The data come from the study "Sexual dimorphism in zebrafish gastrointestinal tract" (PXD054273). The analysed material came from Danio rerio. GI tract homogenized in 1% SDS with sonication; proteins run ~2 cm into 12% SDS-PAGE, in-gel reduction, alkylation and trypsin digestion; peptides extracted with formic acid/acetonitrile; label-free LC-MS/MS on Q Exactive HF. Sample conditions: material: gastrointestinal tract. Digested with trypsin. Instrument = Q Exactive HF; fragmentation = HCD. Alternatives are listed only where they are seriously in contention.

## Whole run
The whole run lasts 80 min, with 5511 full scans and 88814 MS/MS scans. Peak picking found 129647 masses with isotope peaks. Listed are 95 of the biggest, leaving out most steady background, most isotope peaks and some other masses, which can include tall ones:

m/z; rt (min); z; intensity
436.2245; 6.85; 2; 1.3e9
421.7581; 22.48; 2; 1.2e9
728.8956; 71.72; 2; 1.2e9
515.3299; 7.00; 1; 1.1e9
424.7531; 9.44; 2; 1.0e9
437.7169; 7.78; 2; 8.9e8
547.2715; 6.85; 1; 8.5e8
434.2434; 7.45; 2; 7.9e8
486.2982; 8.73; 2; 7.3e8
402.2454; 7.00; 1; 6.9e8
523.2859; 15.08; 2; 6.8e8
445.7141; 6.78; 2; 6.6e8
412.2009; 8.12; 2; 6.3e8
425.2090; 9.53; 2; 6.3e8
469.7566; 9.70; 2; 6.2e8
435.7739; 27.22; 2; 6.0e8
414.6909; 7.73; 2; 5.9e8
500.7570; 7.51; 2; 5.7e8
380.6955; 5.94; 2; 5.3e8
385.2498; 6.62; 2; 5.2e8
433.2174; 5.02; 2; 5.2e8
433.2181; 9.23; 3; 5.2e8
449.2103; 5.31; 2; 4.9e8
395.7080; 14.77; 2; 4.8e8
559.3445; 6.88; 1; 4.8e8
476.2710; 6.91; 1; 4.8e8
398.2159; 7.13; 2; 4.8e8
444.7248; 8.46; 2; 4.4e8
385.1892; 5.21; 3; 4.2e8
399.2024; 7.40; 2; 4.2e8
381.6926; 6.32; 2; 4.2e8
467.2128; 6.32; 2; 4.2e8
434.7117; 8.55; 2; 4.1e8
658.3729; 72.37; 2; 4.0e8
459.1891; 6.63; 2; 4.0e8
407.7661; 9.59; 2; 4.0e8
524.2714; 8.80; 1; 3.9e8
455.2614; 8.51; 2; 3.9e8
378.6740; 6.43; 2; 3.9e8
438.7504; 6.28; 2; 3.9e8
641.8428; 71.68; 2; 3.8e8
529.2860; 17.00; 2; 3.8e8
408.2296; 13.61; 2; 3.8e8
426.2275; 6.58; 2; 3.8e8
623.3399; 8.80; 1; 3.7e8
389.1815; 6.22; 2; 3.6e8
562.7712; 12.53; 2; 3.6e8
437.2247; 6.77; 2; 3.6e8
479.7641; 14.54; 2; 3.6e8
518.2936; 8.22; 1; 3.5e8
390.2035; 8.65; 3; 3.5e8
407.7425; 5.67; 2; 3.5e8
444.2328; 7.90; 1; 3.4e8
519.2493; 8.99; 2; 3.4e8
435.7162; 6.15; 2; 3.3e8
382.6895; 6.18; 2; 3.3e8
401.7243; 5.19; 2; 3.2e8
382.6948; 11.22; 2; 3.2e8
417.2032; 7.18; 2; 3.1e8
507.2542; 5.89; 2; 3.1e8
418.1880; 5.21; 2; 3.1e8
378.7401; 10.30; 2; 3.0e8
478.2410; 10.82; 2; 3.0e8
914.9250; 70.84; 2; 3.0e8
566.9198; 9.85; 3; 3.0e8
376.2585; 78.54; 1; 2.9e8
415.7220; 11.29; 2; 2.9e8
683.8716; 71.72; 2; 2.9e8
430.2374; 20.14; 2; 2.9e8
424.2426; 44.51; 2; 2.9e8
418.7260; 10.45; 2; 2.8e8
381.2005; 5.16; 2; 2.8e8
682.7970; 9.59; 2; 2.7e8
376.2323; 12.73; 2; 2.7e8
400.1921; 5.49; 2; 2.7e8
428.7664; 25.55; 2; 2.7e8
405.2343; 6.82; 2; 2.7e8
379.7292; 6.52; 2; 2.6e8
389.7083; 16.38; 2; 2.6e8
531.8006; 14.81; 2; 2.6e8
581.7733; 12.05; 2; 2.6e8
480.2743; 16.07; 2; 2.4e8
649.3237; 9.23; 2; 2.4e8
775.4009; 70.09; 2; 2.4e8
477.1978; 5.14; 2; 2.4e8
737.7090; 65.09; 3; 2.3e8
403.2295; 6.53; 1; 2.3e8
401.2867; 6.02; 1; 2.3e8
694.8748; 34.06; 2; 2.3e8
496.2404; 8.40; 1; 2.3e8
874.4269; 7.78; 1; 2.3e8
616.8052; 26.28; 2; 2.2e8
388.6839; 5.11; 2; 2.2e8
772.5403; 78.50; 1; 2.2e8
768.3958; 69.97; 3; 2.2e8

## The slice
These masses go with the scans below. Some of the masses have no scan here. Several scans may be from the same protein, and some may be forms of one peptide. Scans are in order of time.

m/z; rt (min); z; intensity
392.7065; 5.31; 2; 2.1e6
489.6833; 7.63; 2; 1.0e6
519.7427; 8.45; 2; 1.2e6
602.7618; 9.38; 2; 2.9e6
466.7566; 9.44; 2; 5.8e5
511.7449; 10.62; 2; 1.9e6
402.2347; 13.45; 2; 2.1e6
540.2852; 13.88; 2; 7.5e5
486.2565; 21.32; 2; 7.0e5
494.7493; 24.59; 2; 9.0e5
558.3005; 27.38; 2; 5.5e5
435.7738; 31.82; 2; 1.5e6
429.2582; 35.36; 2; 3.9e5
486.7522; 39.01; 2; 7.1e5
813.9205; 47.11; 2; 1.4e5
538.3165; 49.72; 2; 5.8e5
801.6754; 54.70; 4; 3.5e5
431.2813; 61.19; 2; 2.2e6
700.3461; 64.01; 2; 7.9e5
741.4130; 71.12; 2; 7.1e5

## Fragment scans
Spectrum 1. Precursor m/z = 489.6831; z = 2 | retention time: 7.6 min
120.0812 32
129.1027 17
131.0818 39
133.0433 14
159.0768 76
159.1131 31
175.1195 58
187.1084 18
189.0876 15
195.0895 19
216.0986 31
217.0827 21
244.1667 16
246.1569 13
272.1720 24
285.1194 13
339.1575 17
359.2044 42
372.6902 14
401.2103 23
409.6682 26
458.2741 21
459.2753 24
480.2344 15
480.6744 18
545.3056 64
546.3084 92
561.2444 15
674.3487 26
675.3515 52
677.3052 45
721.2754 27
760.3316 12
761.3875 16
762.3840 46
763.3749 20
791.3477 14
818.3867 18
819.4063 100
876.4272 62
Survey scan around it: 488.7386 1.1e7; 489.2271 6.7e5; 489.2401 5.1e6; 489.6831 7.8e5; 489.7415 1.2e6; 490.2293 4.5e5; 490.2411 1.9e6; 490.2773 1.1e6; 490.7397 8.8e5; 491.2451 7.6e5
Explained peaks: 175.1195 [y1 +R]; 401.2103 [y3 +PE]; 561.2444 [y4 +C[Carbamidomethyl]]; 721.2754 [y5 +C[Carbamidomethyl]]; 409.6682 [y6(2+) +P]; 133.0433 [a1]; 480.6744 [precursor-18(2+)]
Top candidate: C[Carbamidomethyl]PC[Carbamidomethyl]C[Carbamidomethyl]PER
Confidence: 0.90
From: Lipolysis-stimulated lipoprotein receptor (lsr, A0A0R4IPT5)

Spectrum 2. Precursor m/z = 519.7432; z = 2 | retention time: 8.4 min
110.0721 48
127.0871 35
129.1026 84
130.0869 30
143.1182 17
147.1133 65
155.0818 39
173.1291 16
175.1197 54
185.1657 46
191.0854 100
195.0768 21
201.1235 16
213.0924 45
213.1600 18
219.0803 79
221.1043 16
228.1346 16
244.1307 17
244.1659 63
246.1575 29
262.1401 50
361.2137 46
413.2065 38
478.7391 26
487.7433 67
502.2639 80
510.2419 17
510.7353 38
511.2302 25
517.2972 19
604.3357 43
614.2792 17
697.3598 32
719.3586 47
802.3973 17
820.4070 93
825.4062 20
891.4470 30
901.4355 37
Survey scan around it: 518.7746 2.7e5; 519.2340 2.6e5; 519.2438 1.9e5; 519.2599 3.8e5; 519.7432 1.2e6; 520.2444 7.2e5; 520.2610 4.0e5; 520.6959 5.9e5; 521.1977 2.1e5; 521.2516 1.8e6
Explained peaks: 147.1133 [y1 +K]; 262.1401 [y2 +D]; 361.2137 [y3 +V]; 517.2972 [y5 +GV]; 604.3357 [y6 +S]; 719.3586 [y7 +D]; 820.4070 [y8 +T]; 891.4470 [y9 +A]; 219.0803 [b2 +M[Oxidation]A]; 129.1026 [y1-18]; 130.0869 [y1-17]; 244.1307 [y2-18]; 802.3973 [y8-18]; 155.0818 [b2-64]; 614.2792 [b7-64]; 191.0854 [a2]; 487.7433 [precursor-64(2+)]; 510.7353 [precursor-18(2+)]; 511.2302 [precursor-17(2+)]
Top candidate: M[Oxidation]ATDSGVVDK
Confidence: 0.99
From: Low molecular weight phosphotyrosine protein phosphatase (acp1, F1QH99)

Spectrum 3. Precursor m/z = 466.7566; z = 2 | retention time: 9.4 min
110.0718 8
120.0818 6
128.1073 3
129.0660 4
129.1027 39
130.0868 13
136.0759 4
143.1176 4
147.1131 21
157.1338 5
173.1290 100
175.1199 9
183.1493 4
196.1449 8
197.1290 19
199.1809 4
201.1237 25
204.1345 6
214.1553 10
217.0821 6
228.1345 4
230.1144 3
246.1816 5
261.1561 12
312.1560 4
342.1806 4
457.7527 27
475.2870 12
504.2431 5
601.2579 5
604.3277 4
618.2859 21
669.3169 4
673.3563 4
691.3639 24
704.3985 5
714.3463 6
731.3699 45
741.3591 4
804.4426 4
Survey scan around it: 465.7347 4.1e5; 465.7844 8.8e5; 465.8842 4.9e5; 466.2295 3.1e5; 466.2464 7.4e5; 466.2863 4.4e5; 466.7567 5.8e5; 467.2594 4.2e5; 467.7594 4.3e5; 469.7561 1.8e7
Explained peaks: 147.1131 [y1 +K]; 246.1816 [y2 +V]; 475.2870 [y4 +TQ]; 604.3277 [y5 +E]; 691.3639 [y6 +S]; 804.4426 [y7 +L]; 129.1027 [y1-18]; 130.0868 [y1-17]; 673.3563 [y6-18]; 312.1560 [b3-17]; 669.3169 [b6-18]; 214.1553 [a2]; 457.7527 [precursor-18(2+)]
Top candidate: QLSETQVK
Confidence: 0.99
From: Serine/threonine-protein phosphatase (ppp2cab, A0A8M1PFZ9)

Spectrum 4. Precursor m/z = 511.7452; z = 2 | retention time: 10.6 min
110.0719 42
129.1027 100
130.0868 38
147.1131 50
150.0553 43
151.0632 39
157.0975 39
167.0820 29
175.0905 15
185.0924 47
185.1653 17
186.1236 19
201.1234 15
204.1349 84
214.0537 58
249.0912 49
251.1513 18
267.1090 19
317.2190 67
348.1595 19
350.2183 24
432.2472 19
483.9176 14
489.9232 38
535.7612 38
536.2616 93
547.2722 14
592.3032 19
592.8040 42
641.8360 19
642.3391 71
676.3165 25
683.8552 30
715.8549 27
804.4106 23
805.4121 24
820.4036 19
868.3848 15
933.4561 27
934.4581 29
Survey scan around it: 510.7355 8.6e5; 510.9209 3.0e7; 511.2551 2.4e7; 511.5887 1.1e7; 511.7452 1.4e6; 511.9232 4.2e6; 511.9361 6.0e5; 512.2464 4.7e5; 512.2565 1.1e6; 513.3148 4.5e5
Explained peaks: 147.1131 [y1 +K]; 820.4036 [y8]; 129.1027 [y1-18]; 130.0868 [y1-17]; 175.0905 [a2]
Top candidate: MATDSGVVDK
Confidence: 0.55
Also possible: MAESEEAKK (0.05)
Different peptides fit this precursor.
From: Low molecular weight phosphotyrosine protein phosphatase (acp1, F1QH99), if the peptide is right
Further peaks fit a co-eluting peptide: TM[Oxidation]VIHEKEDDLGK/3 at m/z 510.92, with 204.1349 [y2]; 249.0912 [b2]; 317.2190 [y3]; 348.1595 [b3]; 432.2472 [y4]; 547.2722 [y5]; 676.3165 [y6]; 804.4106 [y7]; 933.4561 [y8]

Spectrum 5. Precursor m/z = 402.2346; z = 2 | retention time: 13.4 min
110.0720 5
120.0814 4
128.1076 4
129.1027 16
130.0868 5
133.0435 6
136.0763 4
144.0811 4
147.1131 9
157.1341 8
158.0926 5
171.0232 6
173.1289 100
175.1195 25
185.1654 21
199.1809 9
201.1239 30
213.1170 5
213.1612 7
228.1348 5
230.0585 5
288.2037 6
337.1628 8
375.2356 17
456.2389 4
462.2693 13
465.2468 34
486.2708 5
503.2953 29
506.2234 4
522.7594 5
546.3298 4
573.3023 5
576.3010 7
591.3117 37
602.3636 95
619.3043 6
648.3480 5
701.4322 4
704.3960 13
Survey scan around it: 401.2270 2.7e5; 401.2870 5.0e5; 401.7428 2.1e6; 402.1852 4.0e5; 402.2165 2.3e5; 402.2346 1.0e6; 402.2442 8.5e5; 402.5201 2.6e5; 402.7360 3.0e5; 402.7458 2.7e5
Explained peaks: 175.1195 [y1 +R]; 288.2037 [y2 +L]; 375.2356 [y3 +S]; 462.2693 [y4 +S]; 591.3117 [y5 +E]; 704.3960 [y6 +L]; 213.1612 [b2 +VL]; 158.0926 [y1-17]; 573.3023 [y5-18]; 185.1654 [a2]
Top candidate: VLESSLR
Confidence: 0.99
From: CCR4-NOT transcription complex subunit 1 (cnot1, A1A5H6)

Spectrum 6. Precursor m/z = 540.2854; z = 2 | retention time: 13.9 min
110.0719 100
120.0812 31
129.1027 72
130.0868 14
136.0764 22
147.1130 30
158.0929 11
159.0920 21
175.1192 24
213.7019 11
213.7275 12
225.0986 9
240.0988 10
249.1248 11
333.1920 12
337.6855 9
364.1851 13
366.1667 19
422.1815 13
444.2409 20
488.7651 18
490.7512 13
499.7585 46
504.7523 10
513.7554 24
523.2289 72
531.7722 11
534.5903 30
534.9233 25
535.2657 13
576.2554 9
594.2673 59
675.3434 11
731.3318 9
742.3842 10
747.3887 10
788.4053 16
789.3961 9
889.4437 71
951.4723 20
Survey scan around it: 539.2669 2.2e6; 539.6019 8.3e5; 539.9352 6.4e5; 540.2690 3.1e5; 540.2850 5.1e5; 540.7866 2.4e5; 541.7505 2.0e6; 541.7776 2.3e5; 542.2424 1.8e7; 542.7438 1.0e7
Explained peaks: 147.1130 [y1 +K]; 333.1920 [y2 +W]; 788.4053 [y7]; 951.4723 [y8 +Y]; 129.1027 [y1-18]; 130.0868 [y1-17]; 531.7722 [precursor-17(2+)]; 136.0764 [Y immonium]; 159.0920 [W immonium]
Top candidate: KYGNANVWK
Confidence: 0.99
From: Serine/threonine-protein phosphatase (ppp2cab, A0A8M1PFZ9)

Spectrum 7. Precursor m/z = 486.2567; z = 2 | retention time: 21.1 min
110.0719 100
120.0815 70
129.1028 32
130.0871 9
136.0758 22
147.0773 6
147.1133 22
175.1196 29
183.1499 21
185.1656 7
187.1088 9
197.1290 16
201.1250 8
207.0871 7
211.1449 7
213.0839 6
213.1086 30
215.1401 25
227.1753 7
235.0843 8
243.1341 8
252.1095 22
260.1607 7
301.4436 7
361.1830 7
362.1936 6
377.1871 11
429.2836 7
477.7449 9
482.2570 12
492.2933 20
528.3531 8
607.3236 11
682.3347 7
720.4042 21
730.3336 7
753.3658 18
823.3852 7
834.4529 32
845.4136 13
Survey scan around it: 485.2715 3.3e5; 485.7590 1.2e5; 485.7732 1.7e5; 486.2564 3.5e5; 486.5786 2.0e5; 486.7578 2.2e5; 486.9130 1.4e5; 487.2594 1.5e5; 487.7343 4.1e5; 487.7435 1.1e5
Explained peaks: 175.1196 [y1 +R]; 492.2933 [y4 +AFV]; 607.3236 [y5 +D]; 720.4042 [y6 +L]; 834.4529 [y7 +N]; 252.1095 [b2 +HN]; 235.0843 [b2-17]; 477.7449 [precursor-17(2+)]; 110.0719 [H immonium]; 120.0815 [F immonium]
Top candidate: HNLDAFVR
Confidence: 0.99
From: CCR4-NOT transcription complex subunit 1 (cnot1, A1A5H6)

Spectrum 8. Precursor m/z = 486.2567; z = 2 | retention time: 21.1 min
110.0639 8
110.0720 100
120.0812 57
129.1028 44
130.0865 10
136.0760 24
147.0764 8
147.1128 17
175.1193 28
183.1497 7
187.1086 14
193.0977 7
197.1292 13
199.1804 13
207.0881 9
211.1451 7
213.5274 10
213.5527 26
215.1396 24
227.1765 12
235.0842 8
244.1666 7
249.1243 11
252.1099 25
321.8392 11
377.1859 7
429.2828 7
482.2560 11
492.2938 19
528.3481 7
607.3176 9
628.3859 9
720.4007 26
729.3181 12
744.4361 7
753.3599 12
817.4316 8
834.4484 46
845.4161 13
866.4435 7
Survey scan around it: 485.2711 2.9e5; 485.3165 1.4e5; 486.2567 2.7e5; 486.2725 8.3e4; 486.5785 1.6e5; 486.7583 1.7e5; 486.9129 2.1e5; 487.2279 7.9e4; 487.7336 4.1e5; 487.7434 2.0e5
Same precursor as scan 7 and at about the same time. Shared peaks include scan 7's b2, y1, y4, y5, y6 and y7.
Explained peaks: 175.1193 [y1 +R]; 492.2938 [y4 +AFV]; 607.3176 [y5 +D]; 720.4007 [y6 +L]; 834.4484 [y7 +N]; 252.1099 [b2 +HN]; 235.0842 [b2-17]; 110.0720 [H immonium]; 120.0812 [F immonium]
Top candidate: HNLDAFVR
Confidence: 0.99
From: CCR4-NOT transcription complex subunit 1 (cnot1, A1A5H6)

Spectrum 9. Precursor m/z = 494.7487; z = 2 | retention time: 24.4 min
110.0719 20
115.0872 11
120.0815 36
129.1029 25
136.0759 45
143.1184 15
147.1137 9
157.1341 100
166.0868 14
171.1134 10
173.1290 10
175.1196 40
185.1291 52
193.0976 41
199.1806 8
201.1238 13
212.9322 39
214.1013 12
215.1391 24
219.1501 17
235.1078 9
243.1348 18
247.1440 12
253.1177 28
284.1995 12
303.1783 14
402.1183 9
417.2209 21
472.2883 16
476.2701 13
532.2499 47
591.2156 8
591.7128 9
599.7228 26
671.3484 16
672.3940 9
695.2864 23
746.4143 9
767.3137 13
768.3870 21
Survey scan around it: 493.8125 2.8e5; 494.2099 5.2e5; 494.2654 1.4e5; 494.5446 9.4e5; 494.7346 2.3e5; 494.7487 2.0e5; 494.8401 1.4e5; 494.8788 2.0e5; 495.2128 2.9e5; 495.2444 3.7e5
Explained peaks: 175.1196 [y1 +R]; 671.3484 [y5]; 171.1134 [b2 +VA]; 143.1184 [a2]; 136.0759 [Y immonium]
Top candidate: VAM[Oxidation]LYYGR
Confidence: 0.90
From: ABC-type antigen peptide transporter (tap2a, Q801W2)

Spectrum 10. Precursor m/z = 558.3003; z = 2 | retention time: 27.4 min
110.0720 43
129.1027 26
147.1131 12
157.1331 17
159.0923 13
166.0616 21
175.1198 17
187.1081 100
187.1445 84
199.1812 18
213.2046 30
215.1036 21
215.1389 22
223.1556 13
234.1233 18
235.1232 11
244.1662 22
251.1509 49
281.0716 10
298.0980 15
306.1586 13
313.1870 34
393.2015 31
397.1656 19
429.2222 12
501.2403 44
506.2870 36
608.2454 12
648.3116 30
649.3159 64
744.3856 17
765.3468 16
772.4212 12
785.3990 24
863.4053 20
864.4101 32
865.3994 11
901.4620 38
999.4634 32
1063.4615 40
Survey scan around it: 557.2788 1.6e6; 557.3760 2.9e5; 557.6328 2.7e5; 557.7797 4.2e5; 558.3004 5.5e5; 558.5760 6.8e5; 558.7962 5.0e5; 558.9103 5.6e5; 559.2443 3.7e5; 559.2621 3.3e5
Explained peaks: 147.1131 [y1 +K]; 244.1662 [y2 +P]; 772.4212 [y7]; 901.4620 [y8 +E]; 215.1389 [b2 +TL]; 129.1027 [y1-18]; 313.1870 [y6-18(2+)]; 187.1445 [a2]
Top candidate: TLEEQLSAPK
Confidence: 0.90
From: CCR4-NOT transcription complex subunit 1 (cnot1, A1A5H6)

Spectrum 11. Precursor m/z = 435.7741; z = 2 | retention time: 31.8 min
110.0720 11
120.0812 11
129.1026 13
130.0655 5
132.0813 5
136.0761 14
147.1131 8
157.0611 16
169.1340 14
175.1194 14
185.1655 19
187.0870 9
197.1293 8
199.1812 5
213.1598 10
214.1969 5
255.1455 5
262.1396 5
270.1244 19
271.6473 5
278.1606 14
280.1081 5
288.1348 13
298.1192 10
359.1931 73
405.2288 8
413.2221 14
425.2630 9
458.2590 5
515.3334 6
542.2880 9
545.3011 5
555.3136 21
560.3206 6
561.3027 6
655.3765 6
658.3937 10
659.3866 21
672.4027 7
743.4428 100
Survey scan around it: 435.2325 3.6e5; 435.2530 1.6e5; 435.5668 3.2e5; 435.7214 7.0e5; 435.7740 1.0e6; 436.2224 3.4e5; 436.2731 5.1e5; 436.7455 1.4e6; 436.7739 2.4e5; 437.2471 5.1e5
Explained peaks: none made
Top candidate: no confident match

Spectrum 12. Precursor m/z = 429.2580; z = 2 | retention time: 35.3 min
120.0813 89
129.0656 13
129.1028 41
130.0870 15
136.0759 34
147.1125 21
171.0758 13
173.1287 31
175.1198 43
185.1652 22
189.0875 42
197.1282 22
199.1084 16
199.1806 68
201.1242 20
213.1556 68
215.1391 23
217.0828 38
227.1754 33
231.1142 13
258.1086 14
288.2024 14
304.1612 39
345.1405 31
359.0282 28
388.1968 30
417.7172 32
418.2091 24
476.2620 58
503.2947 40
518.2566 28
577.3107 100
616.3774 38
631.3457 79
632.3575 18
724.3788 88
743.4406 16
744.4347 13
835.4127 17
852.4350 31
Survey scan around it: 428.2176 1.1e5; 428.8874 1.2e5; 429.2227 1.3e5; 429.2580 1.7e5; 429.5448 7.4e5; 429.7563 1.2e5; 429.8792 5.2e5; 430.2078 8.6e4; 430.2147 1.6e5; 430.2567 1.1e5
Explained peaks: 175.1198 [y1 +R]; 304.1612 [y2 +E]; 518.2566 [y4 +VD]; 631.3457 [y5 +L]; 744.4347 [y6 +L]; 227.1754 [b2 +LL]; 199.1806 [a2]
Top candidate: LLLVDER
Confidence: 0.95
From: CCR4-NOT transcription complex subunit 1 (cnot1, A1A5H6)

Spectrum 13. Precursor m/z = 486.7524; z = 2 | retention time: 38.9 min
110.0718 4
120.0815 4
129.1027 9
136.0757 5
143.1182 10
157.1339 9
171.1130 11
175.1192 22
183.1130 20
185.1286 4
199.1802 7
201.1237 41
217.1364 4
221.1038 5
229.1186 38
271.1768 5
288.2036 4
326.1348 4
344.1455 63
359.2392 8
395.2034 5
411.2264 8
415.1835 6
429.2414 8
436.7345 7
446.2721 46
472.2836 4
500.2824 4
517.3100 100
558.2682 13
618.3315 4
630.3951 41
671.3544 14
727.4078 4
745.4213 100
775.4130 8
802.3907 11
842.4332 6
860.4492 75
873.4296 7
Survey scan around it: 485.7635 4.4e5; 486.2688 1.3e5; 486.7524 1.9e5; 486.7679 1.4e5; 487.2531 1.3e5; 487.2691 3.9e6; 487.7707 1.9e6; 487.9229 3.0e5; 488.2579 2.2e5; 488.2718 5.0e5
Compared with scan 9, the neutral mass is about 15.99 Da lighter. The peaks in common include that scan's b2, y1 and y5.
Explained peaks: 175.1192 [y1 +R]; 395.2034 [y3 +YG]; 558.2682 [y4 +Y]; 671.3544 [y5 +L]; 802.3907 [y6 +M]; 873.4296 [y7 +A]; 171.1130 [b2 +VA]; 143.1182 [a2]; 136.0757 [Y immonium]
Top candidate: VAMLYYGR
Confidence: 0.90
From: ABC-type antigen peptide transporter (tap2a, Q801W2)

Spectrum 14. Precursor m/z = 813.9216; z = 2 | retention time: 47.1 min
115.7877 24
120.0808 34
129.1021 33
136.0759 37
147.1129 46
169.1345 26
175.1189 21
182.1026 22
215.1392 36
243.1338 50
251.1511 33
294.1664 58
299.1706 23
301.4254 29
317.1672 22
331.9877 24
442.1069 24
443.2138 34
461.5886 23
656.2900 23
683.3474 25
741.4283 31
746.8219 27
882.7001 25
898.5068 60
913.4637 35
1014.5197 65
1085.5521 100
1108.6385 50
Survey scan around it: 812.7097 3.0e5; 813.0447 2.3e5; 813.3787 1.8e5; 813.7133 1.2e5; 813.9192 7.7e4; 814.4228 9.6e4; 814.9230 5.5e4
Explained peaks: 175.1189 [y1 +R]; 741.4283 [y6]; 1014.5197 [y9 +TGD]; 1085.5521 [y10 +A]; 243.1338 [b2 +LE]; 443.2138 [b4 +EA]; 215.1392 [a2]
Top candidate: LEEAVATGDLPQVER
Confidence: 0.98
From: Conserved oligomeric Golgi complex subunit 4 (cog4, Q29RB1)

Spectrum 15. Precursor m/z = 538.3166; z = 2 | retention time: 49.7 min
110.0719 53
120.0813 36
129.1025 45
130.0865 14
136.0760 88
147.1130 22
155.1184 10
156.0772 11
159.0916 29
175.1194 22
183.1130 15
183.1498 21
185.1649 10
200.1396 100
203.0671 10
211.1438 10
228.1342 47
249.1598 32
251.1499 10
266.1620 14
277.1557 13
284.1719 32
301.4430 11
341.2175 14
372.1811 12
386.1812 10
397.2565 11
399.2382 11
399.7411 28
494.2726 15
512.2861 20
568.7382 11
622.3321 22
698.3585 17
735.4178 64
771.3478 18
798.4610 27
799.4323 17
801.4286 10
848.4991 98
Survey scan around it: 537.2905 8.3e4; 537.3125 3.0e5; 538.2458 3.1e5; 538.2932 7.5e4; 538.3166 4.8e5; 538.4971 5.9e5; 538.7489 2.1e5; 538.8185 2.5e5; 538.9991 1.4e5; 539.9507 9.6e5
Explained peaks: 175.1194 [y1 +R]; 494.2726 [y4 +YGV]; 622.3321 [y5 +Q]; 735.4178 [y6 +L]; 848.4991 [y7 +I]; 228.1342 [b2 +NI]; 341.2175 [b3 +I]; 200.1396 [a2]; 136.0760 [Y immonium]
Top candidate: NIILQYGVR
Confidence: 0.85
From: CCR4-NOT transcription complex subunit 1 (cnot1, A1A5H6)

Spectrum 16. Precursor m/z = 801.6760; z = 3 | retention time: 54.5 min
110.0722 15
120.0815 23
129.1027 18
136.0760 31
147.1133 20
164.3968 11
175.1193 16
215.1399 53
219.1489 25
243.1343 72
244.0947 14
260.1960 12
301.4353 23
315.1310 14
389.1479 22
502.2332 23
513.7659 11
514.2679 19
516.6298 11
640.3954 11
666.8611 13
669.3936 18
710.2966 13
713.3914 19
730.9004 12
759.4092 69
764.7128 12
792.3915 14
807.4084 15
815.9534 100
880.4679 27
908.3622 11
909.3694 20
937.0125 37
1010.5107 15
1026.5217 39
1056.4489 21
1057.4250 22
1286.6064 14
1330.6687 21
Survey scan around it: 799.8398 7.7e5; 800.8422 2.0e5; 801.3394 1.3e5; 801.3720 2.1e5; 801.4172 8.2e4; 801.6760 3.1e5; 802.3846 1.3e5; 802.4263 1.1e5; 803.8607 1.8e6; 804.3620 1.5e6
Explained peaks: none made
Top candidate: no peptide assigned

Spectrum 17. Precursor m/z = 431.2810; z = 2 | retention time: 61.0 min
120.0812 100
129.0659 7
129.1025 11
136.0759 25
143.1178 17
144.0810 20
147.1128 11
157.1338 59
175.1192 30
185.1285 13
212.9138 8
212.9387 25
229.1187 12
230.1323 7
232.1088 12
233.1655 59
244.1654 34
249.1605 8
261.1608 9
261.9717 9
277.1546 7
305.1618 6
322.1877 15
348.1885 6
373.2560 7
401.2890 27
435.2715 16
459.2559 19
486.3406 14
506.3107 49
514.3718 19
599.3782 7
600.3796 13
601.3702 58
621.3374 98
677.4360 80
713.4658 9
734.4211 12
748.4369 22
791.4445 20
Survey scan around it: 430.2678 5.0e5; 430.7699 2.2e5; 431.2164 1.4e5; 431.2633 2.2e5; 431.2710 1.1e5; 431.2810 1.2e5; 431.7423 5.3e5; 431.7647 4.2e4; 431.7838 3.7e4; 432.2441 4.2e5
Explained peaks: 175.1192 [y1 +R]; 401.2890 [y3 +LI]; 514.3718 [y4 +L]; 677.4360 [y5 +Y]; 185.1285 [b2 +AI]; 348.1885 [b3 +Y]; 157.1338 [a2]; 136.0759 [Y immonium]
Top candidate: AIYLLIR
Confidence: 0.60
From: ABC-type antigen peptide transporter (tap2a, Q801W2), if the peptide is right

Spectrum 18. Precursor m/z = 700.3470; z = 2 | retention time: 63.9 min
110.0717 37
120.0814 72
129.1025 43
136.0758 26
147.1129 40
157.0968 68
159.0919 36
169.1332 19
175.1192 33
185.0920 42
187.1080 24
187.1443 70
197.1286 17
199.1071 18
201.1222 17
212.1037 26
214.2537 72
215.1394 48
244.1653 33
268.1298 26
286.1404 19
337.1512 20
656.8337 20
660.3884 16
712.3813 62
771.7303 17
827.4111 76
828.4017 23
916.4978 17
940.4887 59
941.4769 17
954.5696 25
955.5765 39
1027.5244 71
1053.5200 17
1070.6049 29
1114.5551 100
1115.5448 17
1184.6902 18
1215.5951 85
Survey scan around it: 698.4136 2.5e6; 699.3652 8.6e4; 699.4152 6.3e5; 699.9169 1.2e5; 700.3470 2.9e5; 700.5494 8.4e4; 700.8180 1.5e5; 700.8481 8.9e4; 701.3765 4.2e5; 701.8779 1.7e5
Explained peaks: 175.1192 [y1 +R]; 712.3813 [y5]; 827.4111 [y6 +D]; 940.4887 [y7 +L]; 1027.5244 [y8 +S]; 1114.5551 [y9 +S]; 1215.5951 [y10 +T]; 656.8337 [y11(2+) +P]; 185.0920 [b2 +SP]; 286.1404 [b3 +T]; 268.1298 [b3-18]; 157.0968 [a2]; 199.1071 [internal-PT]; 201.1222 [internal-SL]; 120.0814 [F immonium]; 136.0758 [Y immonium]
Top candidate: SPTSSLDYNLFR
Confidence: 0.99
From: ABC-type antigen peptide transporter (tap2a, Q801W2)

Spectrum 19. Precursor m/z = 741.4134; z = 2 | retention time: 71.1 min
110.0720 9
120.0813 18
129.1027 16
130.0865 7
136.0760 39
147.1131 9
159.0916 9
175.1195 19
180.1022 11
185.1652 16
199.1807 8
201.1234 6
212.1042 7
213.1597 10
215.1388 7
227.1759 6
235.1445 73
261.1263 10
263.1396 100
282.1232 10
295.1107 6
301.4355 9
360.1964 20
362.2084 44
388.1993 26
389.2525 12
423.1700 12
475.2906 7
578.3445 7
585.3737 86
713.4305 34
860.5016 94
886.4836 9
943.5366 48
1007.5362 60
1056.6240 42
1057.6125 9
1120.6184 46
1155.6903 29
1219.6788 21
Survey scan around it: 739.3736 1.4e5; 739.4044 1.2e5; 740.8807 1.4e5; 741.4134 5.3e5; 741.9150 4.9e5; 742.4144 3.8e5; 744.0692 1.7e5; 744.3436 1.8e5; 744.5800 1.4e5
Explained peaks: 175.1195 [y1 +R]; 389.2525 [y3 +TL]; 585.3737 [y5 +PV]; 713.4305 [y6 +Q]; 860.5016 [y7 +F]; 1007.5362 [y8 +M[Oxidation]]; 1120.6184 [y9 +I]; 1219.6788 [y10 +V]; 263.1396 [b2 +YV]; 362.2084 [b3 +V]; 475.2906 [b4 +I]; 943.5366 [y8-64]; 1056.6240 [y9-64]; 1155.6903 [y10-64]; 235.1445 [a2]; 185.1652 [internal-VI-28]; 201.1234 [internal-VT]; 213.1597 [internal-VI]; 215.1388 [internal-TL]; 261.1263 [internal-IM[Oxidation]]; 295.1107 [internal-M[Oxidation]F]; 360.1964 [internal-VIM[Oxidation]]; 423.1700 [internal-M[Oxidation]FQ]; 120.0813 [F immonium]; 136.0760 [Y immonium]
Top candidate: YVVIM[Oxidation]FQPVTLR
Confidence: 0.99
From: Lipolysis-stimulated lipoprotein receptor (lsr, A0A0R4IPT5)

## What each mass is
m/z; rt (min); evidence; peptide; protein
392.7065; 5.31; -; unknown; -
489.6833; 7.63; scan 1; C[Carbamidomethyl]PC[Carbamidomethyl]C[Carbamidomethyl]PER; lsr
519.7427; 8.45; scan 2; M[Oxidation]ATDSGVVDK; acp1
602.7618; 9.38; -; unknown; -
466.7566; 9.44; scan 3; QLSETQVK; ppp2cab
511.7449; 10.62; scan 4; MATDSGVVDK (uncertain); acp1, if the peptide is right
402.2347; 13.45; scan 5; VLESSLR; cnot1
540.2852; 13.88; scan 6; KYGNANVWK; ppp2cab
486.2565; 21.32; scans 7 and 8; HNLDAFVR; cnot1
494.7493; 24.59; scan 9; VAM[Oxidation]LYYGR; tap2a
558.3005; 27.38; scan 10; TLEEQLSAPK; cnot1
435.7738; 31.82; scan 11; unknown; -
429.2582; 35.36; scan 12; LLLVDER; cnot1
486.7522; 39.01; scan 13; VAMLYYGR; tap2a
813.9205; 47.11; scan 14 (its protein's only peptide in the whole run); LEEAVATGDLPQVER; cog4 (rests on one peptide)
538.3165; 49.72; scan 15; NIILQYGVR; cnot1
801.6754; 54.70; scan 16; unknown; -
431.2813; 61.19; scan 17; AIYLLIR (uncertain); tap2a, if the peptide is right
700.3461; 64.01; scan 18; SPTSSLDYNLFR; tap2a
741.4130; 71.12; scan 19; YVVIM[Oxidation]FQPVTLR; lsr

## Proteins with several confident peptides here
- Scans 1 and 19: 2 peptides of Lipolysis-stimulated lipoprotein receptor (lsr, A0A0R4IPT5). These scans cover residues 28-39 and 218-224 of its 618 residues.
- Scans 3 and 6: 2 peptides of Serine/threonine-protein phosphatase (ppp2cab, A0A8M1PFZ9). These scans cover residues 22-29 and 136-144 of its 309 residues.
- Scans 5, 7, 8, 10, 12 and 15: 5 peptides of CCR4-NOT transcription complex subunit 1 (cnot1, A1A5H6). These scans cover residues 275-283, 1234-1240, 1303-1312, 1767-1773 and 1932-1939 of its 2374 residues.
- Scans 9, 13 and 18: 2 peptides of ABC-type antigen peptide transporter (tap2a, Q801W2). These scans cover residues 30-41 and 390-397 of its 725 residues. Scan 17 may belong here too.